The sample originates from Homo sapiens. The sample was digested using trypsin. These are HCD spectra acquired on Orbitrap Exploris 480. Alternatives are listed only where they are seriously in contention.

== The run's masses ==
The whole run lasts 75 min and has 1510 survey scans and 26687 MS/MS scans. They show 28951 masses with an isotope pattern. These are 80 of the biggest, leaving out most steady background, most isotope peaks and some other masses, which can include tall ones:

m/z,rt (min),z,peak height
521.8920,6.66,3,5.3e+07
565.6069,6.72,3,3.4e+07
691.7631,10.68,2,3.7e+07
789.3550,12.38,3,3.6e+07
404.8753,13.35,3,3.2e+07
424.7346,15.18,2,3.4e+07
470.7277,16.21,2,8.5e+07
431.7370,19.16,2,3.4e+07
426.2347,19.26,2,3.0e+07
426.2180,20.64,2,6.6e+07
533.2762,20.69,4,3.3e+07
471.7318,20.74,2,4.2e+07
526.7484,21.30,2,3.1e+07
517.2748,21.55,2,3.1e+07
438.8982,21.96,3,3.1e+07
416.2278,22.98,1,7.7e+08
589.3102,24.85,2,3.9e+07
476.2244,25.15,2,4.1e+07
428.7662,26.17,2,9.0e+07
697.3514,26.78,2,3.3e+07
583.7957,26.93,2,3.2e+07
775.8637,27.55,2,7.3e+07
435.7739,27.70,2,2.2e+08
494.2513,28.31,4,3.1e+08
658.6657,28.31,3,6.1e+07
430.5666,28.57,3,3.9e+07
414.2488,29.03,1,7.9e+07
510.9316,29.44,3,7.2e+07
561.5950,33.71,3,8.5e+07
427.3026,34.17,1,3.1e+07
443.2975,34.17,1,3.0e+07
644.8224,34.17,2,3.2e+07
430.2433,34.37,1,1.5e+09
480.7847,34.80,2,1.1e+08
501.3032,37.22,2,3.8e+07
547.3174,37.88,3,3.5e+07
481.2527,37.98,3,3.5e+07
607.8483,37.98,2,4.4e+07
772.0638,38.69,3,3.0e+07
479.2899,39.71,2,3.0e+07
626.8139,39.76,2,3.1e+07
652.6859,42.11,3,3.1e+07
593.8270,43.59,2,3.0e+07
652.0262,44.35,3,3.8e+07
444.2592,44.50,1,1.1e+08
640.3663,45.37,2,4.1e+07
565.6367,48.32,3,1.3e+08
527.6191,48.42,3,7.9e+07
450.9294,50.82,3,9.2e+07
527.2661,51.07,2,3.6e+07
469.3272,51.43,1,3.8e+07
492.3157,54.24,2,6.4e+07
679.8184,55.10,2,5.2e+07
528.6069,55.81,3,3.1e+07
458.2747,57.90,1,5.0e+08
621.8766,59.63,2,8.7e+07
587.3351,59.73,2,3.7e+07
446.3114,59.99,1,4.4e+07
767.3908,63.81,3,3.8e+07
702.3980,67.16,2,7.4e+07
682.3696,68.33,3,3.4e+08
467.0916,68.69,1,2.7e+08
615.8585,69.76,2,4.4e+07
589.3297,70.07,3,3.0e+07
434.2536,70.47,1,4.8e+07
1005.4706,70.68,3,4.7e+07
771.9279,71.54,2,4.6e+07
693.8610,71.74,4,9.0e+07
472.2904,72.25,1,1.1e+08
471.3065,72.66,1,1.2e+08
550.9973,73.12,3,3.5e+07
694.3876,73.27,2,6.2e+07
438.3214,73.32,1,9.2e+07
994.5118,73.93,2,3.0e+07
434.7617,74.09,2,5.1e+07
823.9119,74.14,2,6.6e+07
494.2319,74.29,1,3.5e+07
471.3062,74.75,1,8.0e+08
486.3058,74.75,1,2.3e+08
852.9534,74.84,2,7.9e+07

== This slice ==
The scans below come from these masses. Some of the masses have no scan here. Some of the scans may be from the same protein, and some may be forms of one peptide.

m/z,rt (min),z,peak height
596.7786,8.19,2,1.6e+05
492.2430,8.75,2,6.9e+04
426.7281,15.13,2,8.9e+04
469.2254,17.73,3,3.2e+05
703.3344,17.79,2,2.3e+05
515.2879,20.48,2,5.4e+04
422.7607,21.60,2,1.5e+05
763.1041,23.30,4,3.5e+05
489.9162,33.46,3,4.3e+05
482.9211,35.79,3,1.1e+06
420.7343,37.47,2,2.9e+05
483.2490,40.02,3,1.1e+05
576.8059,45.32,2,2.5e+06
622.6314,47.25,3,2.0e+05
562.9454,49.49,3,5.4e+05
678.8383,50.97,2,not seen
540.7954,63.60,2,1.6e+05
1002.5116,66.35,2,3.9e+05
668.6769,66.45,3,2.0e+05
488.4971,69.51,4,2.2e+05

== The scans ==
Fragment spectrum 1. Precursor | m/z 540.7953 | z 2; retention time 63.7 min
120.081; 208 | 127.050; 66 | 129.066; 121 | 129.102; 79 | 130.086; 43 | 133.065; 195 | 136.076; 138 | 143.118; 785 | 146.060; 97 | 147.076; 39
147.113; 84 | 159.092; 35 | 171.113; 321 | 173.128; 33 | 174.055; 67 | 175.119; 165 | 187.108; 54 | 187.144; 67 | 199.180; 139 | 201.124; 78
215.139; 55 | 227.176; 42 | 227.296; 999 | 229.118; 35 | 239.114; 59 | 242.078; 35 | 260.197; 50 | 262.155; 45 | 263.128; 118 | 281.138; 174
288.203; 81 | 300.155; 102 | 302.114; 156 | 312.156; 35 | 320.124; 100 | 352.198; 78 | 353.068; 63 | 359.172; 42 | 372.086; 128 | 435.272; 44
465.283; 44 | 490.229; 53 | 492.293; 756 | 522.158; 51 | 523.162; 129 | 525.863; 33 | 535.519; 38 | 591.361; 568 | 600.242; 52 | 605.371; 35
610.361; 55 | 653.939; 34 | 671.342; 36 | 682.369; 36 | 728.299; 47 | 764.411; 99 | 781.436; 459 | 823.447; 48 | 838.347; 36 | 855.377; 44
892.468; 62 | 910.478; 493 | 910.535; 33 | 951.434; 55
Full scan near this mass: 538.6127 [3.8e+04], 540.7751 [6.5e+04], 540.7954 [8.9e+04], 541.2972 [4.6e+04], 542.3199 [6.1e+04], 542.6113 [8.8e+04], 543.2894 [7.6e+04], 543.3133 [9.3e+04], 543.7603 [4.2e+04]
Possible peptides:
* GLEW[+3.9949]VGFIR [good]
From: Immunoglobulin heavy variable 3-49 (IGHV3-49, A0A0A0MS15)
Assigned peaks: immonium F = 120.081, a2 = 143.118, immonium W = 159.092, b2 = 171.113, y1 = 175.119, y2 = 288.203, b3 = 300.155, internal-EW[+3.9949]-H2O = 302.114, internal-EW[+3.9949] = 320.124, y3 = 435.272, b4 = 490.229, y4 = 492.293, y5 = 591.361, y6-NH3 = 764.411, y6 = 781.436, y7-H2O = 892.468, y7 = 910.478

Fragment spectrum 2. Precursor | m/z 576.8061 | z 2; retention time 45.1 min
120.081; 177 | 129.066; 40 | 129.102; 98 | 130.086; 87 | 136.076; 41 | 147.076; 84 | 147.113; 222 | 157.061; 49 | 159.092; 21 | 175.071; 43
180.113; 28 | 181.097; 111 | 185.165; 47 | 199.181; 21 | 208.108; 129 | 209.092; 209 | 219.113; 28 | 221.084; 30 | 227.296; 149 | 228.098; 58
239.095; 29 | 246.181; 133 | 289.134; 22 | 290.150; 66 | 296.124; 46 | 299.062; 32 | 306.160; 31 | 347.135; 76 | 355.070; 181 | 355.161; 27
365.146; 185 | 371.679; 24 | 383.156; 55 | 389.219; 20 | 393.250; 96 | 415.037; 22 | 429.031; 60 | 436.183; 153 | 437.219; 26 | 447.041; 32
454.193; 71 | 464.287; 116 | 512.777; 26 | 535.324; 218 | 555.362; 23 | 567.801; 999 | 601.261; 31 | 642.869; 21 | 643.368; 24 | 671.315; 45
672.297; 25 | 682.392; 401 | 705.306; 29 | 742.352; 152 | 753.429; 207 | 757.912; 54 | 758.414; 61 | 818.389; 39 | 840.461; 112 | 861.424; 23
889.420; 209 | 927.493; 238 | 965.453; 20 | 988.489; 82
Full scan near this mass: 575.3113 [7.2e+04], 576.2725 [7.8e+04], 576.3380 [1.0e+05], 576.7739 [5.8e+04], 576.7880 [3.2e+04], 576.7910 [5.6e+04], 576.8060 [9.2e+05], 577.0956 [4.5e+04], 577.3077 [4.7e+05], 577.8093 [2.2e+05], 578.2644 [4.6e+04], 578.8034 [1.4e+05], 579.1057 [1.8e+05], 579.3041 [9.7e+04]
Possible peptides:
* QPSSAFAAFVK [firm]
From: Complement C3 (C3, P01024)
Assigned peaks: immonium F = 120.081, y1-H2O = 129.102, y1-NH3 = 130.086, internal-SS-CO = 147.076, y1 = 147.113, internal-SS-H2O = 157.061, internal-SS = 175.071, b2-H2O = 208.108, b2-NH3 = 209.092, internal-AF = 219.113, y2 = 246.181, internal-AFA = 290.150, b3-NH3 = 296.124, b4-NH3 = 383.156, internal-AAFV = 389.219, y3 = 393.250, internal-FAAF = 437.219, b5-NH3 = 454.193, y4 = 464.287, y10 2+ = 512.777, y5 = 535.324, p-H2O 2+ = 567.801, b6-NH3 = 601.261, b7-H2O = 671.315, b7-NH3 = 672.297, y6 = 682.392, b8-H2O = 742.352, y7 = 753.429, y8 = 840.461, b9-H2O = 889.420, y9 = 927.493, b10-H2O = 988.489

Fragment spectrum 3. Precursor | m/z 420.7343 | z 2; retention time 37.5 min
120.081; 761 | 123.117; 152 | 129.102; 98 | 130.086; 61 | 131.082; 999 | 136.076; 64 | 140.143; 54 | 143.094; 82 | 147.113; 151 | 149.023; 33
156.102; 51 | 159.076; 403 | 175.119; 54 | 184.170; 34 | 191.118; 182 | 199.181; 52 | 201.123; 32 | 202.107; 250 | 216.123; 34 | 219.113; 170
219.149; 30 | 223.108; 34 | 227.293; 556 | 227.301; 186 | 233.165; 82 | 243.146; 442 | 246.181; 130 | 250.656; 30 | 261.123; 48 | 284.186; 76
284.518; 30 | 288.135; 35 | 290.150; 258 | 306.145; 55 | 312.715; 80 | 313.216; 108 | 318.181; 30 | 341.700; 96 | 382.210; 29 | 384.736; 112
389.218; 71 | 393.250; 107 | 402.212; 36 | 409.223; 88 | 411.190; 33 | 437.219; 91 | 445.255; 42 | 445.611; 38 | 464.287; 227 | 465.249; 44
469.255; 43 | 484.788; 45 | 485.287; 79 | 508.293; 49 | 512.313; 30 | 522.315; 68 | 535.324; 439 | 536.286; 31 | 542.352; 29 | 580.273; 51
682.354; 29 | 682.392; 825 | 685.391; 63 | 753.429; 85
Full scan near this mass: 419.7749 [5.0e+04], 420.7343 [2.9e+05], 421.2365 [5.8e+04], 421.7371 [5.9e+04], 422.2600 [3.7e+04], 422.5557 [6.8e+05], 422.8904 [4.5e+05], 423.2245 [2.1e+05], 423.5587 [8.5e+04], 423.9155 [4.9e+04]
Against scan 2, the neutral mass is about 312.14 Da lighter. Recurring here: that scan's y1, y2, y3, y4, y5, y6 and y7.
Possible peptides:
* SAFAAFVK [firm]
From: Complement C3 (C3, P01024)
Assigned peaks: immonium F = 120.081, y1-H2O = 129.102, y1-NH3 = 130.086, a2 = 131.082, y1 = 147.113, b2 = 159.076, internal-AF-CO = 191.118, internal-AF = 219.113, y2 = 246.181, b3-H2O = 288.135, internal-AFA = 290.150, b3 = 306.145, internal-AFV = 318.181, y6 2+ = 341.700, internal-AAFV = 389.218, y3 = 393.250, internal-FAAF = 437.219, y4 = 464.287, y5 = 535.324, y6 = 682.392, y7 = 753.429

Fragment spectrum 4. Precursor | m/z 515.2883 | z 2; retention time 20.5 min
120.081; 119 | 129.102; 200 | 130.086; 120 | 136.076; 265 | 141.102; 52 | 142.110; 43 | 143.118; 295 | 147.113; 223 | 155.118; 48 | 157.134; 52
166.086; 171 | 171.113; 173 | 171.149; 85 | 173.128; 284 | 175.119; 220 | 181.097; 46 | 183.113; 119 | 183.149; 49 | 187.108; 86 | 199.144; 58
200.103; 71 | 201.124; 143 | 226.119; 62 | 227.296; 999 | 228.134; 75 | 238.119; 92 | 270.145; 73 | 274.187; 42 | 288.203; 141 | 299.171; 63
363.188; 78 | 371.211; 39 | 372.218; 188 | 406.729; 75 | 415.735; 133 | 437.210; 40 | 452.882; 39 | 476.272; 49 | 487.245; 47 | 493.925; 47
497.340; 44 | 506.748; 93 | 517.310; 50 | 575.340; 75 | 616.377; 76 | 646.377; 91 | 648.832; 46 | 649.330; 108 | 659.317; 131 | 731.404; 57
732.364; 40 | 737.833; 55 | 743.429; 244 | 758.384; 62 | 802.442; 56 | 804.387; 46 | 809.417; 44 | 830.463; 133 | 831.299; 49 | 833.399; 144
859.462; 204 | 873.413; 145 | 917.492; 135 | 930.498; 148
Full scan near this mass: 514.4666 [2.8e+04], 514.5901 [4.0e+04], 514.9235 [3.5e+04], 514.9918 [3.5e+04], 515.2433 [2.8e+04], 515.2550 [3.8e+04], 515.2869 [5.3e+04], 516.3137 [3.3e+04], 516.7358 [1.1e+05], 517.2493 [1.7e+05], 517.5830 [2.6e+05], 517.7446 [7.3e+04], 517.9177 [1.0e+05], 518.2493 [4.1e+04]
Possible peptides:
* VAGADVQTLR [firm]
From: Sulfhydryl oxidase 1 (QSOX1, O00391)
Assigned peaks: a2 = 143.118, b2 = 171.113, y1 = 175.119, internal-AGA = 200.103, b3 = 228.134, y2 = 288.203, b4 = 299.171, y4 = 517.310, y5 = 616.377, y6 = 731.404, y7 = 802.442, y8 = 859.462, y9 = 930.498

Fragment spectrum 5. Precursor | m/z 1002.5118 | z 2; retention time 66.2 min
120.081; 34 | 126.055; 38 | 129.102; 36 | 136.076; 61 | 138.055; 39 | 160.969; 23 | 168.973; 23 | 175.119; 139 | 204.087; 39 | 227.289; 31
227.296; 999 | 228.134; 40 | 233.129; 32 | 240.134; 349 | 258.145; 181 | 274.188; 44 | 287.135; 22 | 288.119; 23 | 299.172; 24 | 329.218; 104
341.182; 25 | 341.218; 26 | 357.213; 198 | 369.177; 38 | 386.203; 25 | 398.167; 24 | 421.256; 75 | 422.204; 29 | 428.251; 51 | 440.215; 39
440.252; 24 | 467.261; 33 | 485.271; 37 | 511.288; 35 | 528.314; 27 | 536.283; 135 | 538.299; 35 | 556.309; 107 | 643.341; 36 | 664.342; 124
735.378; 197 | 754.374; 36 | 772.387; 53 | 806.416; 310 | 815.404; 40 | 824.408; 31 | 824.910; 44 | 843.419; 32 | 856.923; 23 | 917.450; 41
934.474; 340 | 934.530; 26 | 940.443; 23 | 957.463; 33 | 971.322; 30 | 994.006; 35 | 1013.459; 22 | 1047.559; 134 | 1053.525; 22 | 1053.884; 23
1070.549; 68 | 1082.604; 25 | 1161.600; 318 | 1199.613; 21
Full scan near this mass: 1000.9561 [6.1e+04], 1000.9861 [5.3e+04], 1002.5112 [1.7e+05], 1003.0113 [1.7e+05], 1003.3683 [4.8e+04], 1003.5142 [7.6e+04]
Possible peptides:
* GSLVQASEANLQAAQDFVR [firm]
From: Inter-alpha-trypsin inhibitor heavy chain H1 (ITIH1, P19827)
Assigned peaks: immonium F = 120.081, y1 = 175.119, internal-VQ = 228.134, b3-H2O = 240.134, b3 = 258.145, y2 = 274.188, internal-QAS = 287.135, internal-ASE = 288.119, internal-VQA = 299.172, a4 = 329.218, internal-LVQ = 341.218, b4 = 357.213, internal-VQAS = 386.203, y3 = 421.256, internal-SLVQ = 428.251, b5-H2O = 467.261, b5 = 485.271, a6 = 528.314, y4 = 536.283, b6-H2O = 538.299, b6 = 556.309, b7 = 643.341, y5 = 664.342, y6 = 735.378, b8-H2O = 754.374, b8 = 772.387, y7 = 806.416, y15-H2O 2+ = 815.404, y15 2+ = 824.408, y15 2+ 13C = 824.910, b9 = 843.419, y8-NH3 = 917.450, y8 = 934.474, b10-NH3 = 940.443, b10 = 957.463, p-NH3 2+ = 994.006, y9 = 1047.559, b11-NH3 = 1053.525, b11 = 1070.549, y10 = 1161.600

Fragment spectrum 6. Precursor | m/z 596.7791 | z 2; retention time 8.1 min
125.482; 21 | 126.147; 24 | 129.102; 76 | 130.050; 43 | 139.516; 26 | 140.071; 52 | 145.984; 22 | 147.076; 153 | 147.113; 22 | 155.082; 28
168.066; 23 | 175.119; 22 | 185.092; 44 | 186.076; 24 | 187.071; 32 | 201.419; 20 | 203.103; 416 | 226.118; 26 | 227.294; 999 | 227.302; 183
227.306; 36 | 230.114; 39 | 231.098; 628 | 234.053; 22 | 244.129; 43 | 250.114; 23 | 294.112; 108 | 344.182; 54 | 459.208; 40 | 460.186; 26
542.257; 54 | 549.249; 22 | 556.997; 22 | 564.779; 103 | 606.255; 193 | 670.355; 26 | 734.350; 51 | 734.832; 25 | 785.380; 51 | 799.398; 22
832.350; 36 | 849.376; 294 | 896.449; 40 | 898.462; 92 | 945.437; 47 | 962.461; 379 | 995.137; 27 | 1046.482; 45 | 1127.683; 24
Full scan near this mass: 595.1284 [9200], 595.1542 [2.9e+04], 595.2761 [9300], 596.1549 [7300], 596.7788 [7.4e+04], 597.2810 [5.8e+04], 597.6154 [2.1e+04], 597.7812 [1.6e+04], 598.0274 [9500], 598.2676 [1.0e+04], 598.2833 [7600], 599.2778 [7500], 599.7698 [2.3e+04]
Possible peptides:
* TEIDKPSQM[+15.9949]Q [firm]
From: Fibronectin (FN1, P02751)
Assigned peaks: y1-NH3 = 130.050, y1 = 147.076, internal-PS = 185.092, a2 = 203.103, y2-CH4SO = 230.114, b2 = 231.098, internal-DK = 244.129, y2 = 294.112, b3 = 344.182, b4 = 459.208, internal-PSQM[+15.9949] = 460.186, y5-CH4SO = 542.257, p-CH4SO 2+ = 564.779, y5 = 606.255, y6-CH4SO = 670.355, y6 = 734.350, y7-CH4SO = 785.380, y7-NH3 = 832.350, y7 = 849.376, y8-CH4SO = 898.462, y8-NH3 = 945.437, y8 = 962.461, b9 = 1046.482

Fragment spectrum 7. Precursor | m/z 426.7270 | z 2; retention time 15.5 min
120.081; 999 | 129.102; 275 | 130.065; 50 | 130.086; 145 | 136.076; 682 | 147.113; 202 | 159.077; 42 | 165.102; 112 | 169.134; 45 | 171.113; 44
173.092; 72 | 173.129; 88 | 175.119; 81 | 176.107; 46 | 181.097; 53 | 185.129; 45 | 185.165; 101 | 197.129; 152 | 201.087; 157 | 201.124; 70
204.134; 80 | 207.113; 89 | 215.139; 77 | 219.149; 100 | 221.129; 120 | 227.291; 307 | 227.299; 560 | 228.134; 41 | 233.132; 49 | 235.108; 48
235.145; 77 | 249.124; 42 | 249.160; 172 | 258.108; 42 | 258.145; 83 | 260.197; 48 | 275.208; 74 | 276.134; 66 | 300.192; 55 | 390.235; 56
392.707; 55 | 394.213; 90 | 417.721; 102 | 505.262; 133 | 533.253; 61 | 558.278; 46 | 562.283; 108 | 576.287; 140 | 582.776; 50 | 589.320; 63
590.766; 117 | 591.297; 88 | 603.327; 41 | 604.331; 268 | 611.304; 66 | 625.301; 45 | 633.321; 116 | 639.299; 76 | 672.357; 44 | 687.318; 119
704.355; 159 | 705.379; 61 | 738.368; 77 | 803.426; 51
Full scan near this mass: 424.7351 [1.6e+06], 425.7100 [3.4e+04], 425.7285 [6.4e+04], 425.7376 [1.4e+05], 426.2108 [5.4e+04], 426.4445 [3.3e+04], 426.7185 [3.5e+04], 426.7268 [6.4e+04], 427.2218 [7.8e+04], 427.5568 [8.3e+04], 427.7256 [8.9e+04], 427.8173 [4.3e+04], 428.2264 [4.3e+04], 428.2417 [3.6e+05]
Possible peptides:
* FTVTAEGK [good]
From: Complement C3 (C3, P01024)
Assigned peaks: immonium F = 120.081, y1-H2O = 129.102, y1-NH3 = 130.086, y1 = 147.113, y2 = 204.134, a2 = 221.129, b2 = 249.124, internal-AEG = 258.108, p-H2O 2+ = 417.721, y5 = 505.262, y6 = 604.331, y7 = 705.379

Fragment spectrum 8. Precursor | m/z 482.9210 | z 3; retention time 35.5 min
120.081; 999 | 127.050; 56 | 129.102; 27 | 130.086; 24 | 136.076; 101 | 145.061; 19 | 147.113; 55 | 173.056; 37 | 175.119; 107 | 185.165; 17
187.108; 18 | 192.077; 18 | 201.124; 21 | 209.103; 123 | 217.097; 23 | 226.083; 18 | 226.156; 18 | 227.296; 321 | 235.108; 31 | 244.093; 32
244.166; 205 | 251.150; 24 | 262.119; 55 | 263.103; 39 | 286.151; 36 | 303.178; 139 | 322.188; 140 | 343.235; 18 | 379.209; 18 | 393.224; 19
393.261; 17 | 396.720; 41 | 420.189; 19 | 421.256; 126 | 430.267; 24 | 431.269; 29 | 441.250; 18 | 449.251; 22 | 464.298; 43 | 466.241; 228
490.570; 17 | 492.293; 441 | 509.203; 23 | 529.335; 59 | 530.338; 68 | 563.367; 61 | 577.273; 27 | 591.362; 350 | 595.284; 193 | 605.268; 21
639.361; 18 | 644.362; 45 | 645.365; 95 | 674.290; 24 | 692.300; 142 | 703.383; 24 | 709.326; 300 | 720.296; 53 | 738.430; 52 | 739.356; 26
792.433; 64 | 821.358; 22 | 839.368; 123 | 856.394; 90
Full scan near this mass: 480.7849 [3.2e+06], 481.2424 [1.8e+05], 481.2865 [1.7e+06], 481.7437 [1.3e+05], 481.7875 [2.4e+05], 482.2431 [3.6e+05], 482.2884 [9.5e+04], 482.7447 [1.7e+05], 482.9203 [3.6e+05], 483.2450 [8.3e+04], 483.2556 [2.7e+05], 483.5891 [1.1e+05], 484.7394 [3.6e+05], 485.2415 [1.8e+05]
Possible peptides:
* AHLVAVFNEYQR [firm]
From: Annexin A11 (ANXA11, P50995)
Assigned peaks: immonium F = 120.081, immonium Y = 136.076, y1 = 175.119, b2 = 209.103, internal-NE-H2O = 226.083, internal-NE = 244.093, internal-HL = 251.150, internal-FN = 262.119, y2-NH3 = 286.151, y2 = 303.178, b3 = 322.188, a4 = 393.261, y6-NH3 2+ = 420.189, b4 = 421.256, a5 = 464.298, y3 = 466.241, b5 = 492.293, a6 = 563.367, y4-H2O = 577.273, b6 = 591.362, y4 = 595.284, y5-NH3 = 692.300, y5 = 709.326, b7 = 738.430, y6-NH3 = 839.368, y6 = 856.394
Likely also present: GDFDVSVPK (2+), giving y1 = 147.113, b2 = 173.056, y2 = 244.166, y3 = 343.235, y4 = 430.267, y5 = 529.335, y6 = 644.362

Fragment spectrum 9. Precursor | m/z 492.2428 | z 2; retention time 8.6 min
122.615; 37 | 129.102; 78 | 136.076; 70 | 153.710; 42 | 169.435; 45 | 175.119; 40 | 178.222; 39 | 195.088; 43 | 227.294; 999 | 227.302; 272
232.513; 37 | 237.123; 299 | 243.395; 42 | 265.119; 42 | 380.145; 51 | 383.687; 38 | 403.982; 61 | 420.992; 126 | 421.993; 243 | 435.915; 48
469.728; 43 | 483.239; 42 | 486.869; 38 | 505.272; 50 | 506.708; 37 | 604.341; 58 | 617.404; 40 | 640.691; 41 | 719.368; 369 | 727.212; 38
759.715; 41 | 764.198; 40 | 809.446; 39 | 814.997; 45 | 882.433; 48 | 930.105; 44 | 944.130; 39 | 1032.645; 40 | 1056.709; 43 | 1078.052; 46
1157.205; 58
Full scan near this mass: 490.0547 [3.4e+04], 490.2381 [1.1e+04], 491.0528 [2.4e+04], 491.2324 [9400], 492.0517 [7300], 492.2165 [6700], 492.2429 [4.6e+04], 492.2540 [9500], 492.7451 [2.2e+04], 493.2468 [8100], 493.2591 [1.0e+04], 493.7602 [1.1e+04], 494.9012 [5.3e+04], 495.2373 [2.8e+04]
Possible peptides:
* TYDVSRDK [firm]
From: Inter-alpha-trypsin inhibitor heavy chain H1 (ITIH1, P19827)
Assigned peaks: y1-H2O = 129.102, immonium Y = 136.076, a2 = 237.123, b2 = 265.119, b3 = 380.145, p-H2O 2+ = 483.239, y4 = 505.272, y5 = 604.341, y6 = 719.368, y7 = 882.433

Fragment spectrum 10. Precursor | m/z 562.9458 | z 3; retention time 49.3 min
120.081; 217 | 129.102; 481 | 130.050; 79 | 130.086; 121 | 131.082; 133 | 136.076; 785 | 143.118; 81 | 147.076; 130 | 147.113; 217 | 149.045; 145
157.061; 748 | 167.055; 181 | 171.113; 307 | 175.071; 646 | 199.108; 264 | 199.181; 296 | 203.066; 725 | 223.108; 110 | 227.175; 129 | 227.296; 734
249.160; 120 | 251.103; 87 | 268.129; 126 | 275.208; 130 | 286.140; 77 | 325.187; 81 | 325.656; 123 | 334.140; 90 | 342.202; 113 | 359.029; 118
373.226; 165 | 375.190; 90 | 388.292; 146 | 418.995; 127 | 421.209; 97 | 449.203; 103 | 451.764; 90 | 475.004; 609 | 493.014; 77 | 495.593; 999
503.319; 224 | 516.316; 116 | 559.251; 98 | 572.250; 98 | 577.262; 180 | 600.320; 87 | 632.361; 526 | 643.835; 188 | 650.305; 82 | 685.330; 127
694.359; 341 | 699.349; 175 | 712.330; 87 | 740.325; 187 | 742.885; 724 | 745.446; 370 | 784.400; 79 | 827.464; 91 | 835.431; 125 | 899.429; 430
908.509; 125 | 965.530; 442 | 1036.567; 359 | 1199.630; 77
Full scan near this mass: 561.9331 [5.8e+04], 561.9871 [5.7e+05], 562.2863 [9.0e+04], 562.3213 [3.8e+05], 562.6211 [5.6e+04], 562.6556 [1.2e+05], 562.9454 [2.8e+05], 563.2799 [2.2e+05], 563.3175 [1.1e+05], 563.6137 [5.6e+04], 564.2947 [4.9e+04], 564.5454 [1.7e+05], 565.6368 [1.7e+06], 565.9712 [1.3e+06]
Possible peptides:
* SDPTSYAGYIEDLKK [firm]
From: Sodium/potassium-transporting ATPase subunit beta-3 (ATP1B3, P54709)
Assigned peaks: y1-H2O = 129.102, y1-NH3 = 130.086, immonium Y = 136.076, y1 = 147.113, internal-PT-CO = 171.113, a2 = 175.071, internal-PT = 199.108, b2 = 203.066, internal-SY-CO = 223.108, internal-SY = 251.103, internal-PTS-H2O = 268.129, y2 = 275.208, internal-PTS = 286.140, y6 2+ = 373.226, y3 = 388.292, internal-PTSY = 449.203, y13 3+ = 495.593, y4 = 503.319, internal-PTSYAG = 577.262, y10 2+ = 600.320, y5 = 632.361, y11 2+ = 643.835, y12 2+ = 694.359, y13 2+ = 742.885, y6 = 745.446, y7 = 908.509, y8 = 965.530, y9 = 1036.567, y10 = 1199.630

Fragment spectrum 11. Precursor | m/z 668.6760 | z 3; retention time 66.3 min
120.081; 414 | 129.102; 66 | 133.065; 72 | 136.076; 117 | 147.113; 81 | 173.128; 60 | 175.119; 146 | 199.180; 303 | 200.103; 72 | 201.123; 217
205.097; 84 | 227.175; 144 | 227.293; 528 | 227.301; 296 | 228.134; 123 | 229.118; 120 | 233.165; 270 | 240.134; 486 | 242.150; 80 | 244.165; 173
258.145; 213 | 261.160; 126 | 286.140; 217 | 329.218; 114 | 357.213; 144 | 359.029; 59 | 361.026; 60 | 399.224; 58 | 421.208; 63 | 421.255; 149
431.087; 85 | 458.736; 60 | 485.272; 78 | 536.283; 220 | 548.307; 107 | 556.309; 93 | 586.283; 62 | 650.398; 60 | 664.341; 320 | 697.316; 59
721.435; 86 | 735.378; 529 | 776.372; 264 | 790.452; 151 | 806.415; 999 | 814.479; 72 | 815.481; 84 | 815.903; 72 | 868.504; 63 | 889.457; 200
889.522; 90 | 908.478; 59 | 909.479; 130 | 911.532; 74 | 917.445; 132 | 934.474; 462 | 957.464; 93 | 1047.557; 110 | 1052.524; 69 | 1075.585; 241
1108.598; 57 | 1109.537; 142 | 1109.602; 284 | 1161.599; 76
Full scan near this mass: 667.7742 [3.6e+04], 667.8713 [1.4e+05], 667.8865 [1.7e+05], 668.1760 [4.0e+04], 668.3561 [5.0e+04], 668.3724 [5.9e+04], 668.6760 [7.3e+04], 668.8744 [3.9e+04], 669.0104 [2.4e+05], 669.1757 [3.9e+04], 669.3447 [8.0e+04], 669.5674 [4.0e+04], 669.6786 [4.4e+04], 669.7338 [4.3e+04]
The same neutral mass as scan 5, in a different charge state and at about the same time. The peaks in common include that scan's y3, y4, y5, y6, y7, y8, y9 and y10.
Possible peptides:
* GSLVQASEANLQAAQDFVR [firm]
From: Inter-alpha-trypsin inhibitor heavy chain H1 (ITIH1, P19827)
Assigned peaks: immonium F = 120.081, internal-SL-CO = 173.128, y1 = 175.119, internal-QA = 200.103, internal-SL = 201.123, internal-VQ = 228.134, b3-H2O = 240.134, internal-LQ = 242.150, b3 = 258.145, a4 = 329.218, b4 = 357.213, y3 = 421.255, y8-H2O 2+ = 458.736, b5 = 485.272, y4 = 536.283, b6 = 556.309, y5 = 664.341, y6 = 735.378, y7 = 806.415, y8-NH3 = 917.445, y8 = 934.474, b10 = 957.464, y9 = 1047.557, y10 = 1161.599

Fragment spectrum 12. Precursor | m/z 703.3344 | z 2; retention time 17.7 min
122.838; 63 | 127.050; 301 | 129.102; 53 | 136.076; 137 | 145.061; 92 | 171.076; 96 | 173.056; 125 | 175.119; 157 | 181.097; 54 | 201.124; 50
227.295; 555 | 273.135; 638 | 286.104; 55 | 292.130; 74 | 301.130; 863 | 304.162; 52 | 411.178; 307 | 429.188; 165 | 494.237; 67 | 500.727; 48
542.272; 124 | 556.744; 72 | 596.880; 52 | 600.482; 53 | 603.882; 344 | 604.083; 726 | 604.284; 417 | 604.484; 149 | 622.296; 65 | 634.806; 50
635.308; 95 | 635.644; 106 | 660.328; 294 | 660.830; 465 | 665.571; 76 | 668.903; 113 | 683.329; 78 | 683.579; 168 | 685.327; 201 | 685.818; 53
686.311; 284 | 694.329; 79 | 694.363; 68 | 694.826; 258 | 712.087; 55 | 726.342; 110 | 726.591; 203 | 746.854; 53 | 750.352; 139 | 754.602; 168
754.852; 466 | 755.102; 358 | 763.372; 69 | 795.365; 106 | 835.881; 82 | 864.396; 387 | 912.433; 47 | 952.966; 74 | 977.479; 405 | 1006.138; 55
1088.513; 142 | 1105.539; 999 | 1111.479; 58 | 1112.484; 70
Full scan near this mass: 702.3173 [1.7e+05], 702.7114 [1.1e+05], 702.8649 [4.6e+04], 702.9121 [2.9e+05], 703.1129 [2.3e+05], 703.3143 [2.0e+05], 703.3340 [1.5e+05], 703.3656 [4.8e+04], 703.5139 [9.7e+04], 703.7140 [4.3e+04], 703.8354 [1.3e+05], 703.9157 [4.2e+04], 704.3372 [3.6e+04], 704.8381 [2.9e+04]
Possible peptides:
* HYQINQQW[+3.9949]ER [good]
From: Fibronectin (FN1, P02751)
Assigned peaks: immonium Y = 136.076, y1 = 175.119, a2 = 273.135, internal-YQ = 292.130, b2 = 301.130, y2 = 304.162, b3-H2O = 411.178, b3 = 429.188, y3 = 494.237, b4 = 542.272, y4-H2O = 604.284, y4 = 622.296, y9 2+ = 634.806, p-H2O 2+ = 694.329, p-NH3 2+ = 694.826, y5 = 750.352, y6 = 864.396, b7 = 912.433, y7 = 977.479, y8-NH3 = 1088.513, y8 = 1105.539

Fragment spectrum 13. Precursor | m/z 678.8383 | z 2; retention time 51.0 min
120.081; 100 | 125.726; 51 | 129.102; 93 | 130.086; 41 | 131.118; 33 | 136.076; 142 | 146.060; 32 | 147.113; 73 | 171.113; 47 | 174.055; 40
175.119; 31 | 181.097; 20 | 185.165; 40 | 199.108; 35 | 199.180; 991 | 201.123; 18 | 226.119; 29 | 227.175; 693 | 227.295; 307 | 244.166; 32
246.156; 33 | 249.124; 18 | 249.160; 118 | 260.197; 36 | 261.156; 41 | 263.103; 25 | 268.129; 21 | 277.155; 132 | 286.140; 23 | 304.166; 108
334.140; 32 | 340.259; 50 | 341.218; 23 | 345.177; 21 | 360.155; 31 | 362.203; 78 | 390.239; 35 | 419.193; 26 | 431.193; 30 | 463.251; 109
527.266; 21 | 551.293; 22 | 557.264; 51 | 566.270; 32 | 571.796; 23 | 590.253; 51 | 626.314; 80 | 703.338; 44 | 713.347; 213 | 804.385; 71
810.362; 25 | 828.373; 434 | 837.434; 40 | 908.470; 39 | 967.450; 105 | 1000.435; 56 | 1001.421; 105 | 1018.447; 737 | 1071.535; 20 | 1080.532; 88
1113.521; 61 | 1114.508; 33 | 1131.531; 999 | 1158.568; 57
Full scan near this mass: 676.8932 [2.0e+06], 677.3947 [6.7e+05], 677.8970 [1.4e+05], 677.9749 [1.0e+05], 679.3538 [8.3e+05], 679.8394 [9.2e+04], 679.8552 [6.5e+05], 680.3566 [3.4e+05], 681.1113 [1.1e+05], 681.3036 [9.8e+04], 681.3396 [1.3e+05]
Possible peptides:
* PTSYAGYIEDLK [good]
From: Sodium/potassium-transporting ATPase subunit beta-3 (ATP1B3, P54709)
Assigned peaks: y1-H2O = 129.102, y1-NH3 = 130.086, immonium Y = 136.076, y1 = 147.113, a2 = 171.113, b2-H2O = 181.097, b2 = 199.108, y2 = 260.197, b3-H2O = 268.129, b3 = 286.140, b4-H2O = 431.193, y9-H2O 2+ = 527.266, y7 = 837.434, y8 = 908.470, y9 = 1071.535, y10 = 1158.568

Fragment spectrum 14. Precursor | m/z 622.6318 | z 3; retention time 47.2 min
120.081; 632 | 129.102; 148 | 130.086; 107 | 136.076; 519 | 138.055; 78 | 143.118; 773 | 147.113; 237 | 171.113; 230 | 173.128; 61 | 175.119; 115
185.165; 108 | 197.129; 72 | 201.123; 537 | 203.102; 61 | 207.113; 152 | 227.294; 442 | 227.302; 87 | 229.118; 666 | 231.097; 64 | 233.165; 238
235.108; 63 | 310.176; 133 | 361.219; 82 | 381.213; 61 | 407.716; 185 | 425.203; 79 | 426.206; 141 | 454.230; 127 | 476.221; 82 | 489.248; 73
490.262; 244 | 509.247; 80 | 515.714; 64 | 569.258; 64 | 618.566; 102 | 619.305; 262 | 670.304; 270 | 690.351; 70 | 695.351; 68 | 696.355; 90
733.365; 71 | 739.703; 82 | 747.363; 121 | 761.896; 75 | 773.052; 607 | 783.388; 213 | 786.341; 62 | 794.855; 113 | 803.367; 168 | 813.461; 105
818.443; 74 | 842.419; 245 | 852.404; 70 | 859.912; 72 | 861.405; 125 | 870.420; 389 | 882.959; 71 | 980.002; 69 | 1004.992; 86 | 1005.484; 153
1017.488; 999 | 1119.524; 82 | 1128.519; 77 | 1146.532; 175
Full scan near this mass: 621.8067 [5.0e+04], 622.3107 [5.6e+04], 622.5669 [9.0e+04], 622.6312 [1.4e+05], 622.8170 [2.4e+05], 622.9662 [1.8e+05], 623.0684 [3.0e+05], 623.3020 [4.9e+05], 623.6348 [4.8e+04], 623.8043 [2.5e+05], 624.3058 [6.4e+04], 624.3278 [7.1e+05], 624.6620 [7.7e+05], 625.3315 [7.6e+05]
Possible peptides:
* FLDRYFYNQEESVR [firm]
From: HLA class II histocompatibility antigen, DRB1 beta chain (HLA-DRB1, P01911)
Assigned peaks: immonium F = 120.081, immonium Y = 136.076, y1 = 175.119, a2 = 233.165, y3 = 361.219, y4 = 490.262, y5 = 619.305, b5 = 695.351, y6 = 747.363, y12-NH3 2+ = 794.855, y12 2+ = 803.367, b6 = 842.419, y13 2+ = 859.912, y7 = 861.405, b7 = 1005.484, b8 = 1119.524
Likely also present: VEFSLTDYGSK (2+), giving y1 = 147.113, b2 = 229.118, y4 = 454.230, y5 = 569.258, y6 = 670.304, y7 = 783.388, y8 = 870.420, y9 = 1017.488, y10 = 1146.532

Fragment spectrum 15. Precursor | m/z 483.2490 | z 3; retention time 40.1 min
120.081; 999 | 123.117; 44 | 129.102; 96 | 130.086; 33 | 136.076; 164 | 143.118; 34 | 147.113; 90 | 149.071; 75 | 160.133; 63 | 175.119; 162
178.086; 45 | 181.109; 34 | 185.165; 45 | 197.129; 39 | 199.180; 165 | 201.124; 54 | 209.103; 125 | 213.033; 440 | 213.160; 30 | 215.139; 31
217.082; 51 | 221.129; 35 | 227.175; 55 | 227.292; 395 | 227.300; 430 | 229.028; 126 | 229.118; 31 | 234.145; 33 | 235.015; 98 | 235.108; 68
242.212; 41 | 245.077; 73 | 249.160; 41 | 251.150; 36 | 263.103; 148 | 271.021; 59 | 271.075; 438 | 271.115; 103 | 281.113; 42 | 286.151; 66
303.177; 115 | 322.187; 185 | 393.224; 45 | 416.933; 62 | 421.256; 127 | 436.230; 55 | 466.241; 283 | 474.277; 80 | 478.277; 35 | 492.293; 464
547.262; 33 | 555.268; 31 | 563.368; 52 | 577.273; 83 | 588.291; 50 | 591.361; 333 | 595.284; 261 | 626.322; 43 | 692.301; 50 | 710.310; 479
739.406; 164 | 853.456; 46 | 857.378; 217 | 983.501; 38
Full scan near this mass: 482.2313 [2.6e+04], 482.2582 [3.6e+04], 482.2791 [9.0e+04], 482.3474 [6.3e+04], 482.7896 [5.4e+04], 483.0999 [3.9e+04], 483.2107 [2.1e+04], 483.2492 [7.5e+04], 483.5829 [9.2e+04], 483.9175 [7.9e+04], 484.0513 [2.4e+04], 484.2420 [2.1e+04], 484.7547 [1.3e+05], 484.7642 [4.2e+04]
Relative to scan 8, the neutral mass is about 0.98 Da heavier. Shared peaks include scan 8's b3, b4, b5, b6, y1, y2, y3 and y4. Moved by the same mass: scan 8's y5 to 710.310, y6 to 857.378.
Possible peptides:
* AHLVAVFN[+0.9840]EYQR [firm]
From: Annexin A11 (ANXA11, P50995)
Assigned peaks: immonium F = 120.081, immonium Y = 136.076, y1 = 175.119, a2 = 181.109, internal-LV-CO = 185.165, b2 = 209.103, internal-LV = 213.160, internal-N[+0.9840]E-CO = 217.082, internal-FN[+0.9840]-CO = 235.108, internal-N[+0.9840]E = 245.077, internal-HL = 251.150, internal-FN[+0.9840] = 263.103, y2-NH3 = 286.151, y2 = 303.177, b3 = 322.187, b4 = 421.256, y3 = 466.241, b5-H2O = 474.277, b5 = 492.293, y9-NH3 2+ = 555.268, a6 = 563.368, y4-H2O = 577.273, b6 = 591.361, y4 = 595.284, y5-H2O = 692.301, y5 = 710.310, b8 = 853.456, y6 = 857.378

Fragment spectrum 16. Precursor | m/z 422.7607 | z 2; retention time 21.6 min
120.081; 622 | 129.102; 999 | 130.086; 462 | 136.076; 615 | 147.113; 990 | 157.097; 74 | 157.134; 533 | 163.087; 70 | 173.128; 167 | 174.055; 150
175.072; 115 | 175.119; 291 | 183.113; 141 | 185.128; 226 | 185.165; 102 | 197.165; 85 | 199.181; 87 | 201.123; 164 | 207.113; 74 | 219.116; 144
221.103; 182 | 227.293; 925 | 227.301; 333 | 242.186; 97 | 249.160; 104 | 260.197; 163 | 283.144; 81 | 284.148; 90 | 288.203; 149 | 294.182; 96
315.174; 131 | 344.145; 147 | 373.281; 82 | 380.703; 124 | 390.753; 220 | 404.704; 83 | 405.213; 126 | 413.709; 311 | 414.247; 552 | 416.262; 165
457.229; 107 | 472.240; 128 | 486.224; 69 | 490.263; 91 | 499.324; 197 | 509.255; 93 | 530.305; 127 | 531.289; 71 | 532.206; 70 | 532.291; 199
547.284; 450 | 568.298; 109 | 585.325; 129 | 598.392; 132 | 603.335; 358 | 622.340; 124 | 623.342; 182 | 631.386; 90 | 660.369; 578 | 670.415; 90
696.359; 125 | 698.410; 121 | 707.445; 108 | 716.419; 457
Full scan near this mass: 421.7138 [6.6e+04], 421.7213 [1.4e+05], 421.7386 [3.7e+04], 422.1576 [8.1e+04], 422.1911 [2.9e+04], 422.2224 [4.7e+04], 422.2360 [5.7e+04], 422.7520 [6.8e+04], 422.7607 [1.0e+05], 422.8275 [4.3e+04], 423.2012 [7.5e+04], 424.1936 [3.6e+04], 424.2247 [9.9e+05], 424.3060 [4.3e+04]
Possible peptides:
* KLN[+0.9840]DLIK [good]
From: EH domain-containing protein 4 (EHD4, Q9H223) (or a close relative)
Assigned peaks: y1-H2O = 129.102, y1-NH3 = 130.086, y1 = 147.113, b2 = 242.186, y2 = 260.197, internal-LN[+0.9840]D = 344.145, y3 = 373.281, p-NH3 2+ = 414.247, internal-LN[+0.9840]DL = 457.229, b4 = 472.240, b5-NH3 = 568.298, b5 = 585.325, y5 = 603.335, a6 = 670.415, b6 = 698.410, y6 = 716.419

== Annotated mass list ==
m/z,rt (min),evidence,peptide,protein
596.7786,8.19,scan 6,TEIDKPSQM[+15.9949]Q,FN1
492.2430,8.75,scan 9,TYDVSRDK,ITIH1
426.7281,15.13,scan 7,FTVTAEGK,C3
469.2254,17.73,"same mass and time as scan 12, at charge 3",HYQINQQW[+3.9949]ER,FN1
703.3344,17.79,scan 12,HYQINQQW[+3.9949]ER,FN1
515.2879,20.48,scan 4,VAGADVQTLR,QSOX1
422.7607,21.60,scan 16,KLN[+0.9840]DLIK,EHD4 (or a close relative)
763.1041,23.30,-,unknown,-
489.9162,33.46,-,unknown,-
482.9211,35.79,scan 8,AHLVAVFNEYQR,ANXA11
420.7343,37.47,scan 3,SAFAAFVK,C3
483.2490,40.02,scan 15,AHLVAVFN[+0.9840]EYQR,ANXA11
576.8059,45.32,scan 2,QPSSAFAAFVK,C3
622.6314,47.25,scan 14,FLDRYFYNQEESVR,HLA-DRB1
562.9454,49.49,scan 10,SDPTSYAGYIEDLKK,ATP1B3
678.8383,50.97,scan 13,PTSYAGYIEDLK,ATP1B3
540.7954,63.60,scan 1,GLEW[+3.9949]VGFIR,IGHV3-49
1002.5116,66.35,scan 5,GSLVQASEANLQAAQDFVR,ITIH1
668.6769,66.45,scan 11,GSLVQASEANLQAAQDFVR,ITIH1
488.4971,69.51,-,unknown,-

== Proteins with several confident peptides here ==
- Scans 2, 3 and 7: 3 peptides of Complement C3 (C3, P01024). These scans cover residues 1061-1071 and 1330-1337 of its 1663 residues.
- Scans 5, 9 and 11: 2 peptides of Inter-alpha-trypsin inhibitor heavy chain H1 (ITIH1, P19827). These scans cover residues 259-266 and 342-360 of its 911 residues.
- Scans 6 and 12: 2 peptides of Fibronectin (FN1, P02751). These scans cover residues 58-67 and 1631-1640 of its 2477 residues.
- Scans 10 and 13: 2 peptides of Sodium/potassium-transporting ATPase subunit beta-3 (ATP1B3, P54709). These scans cover residues 98-112 of its 279 residues.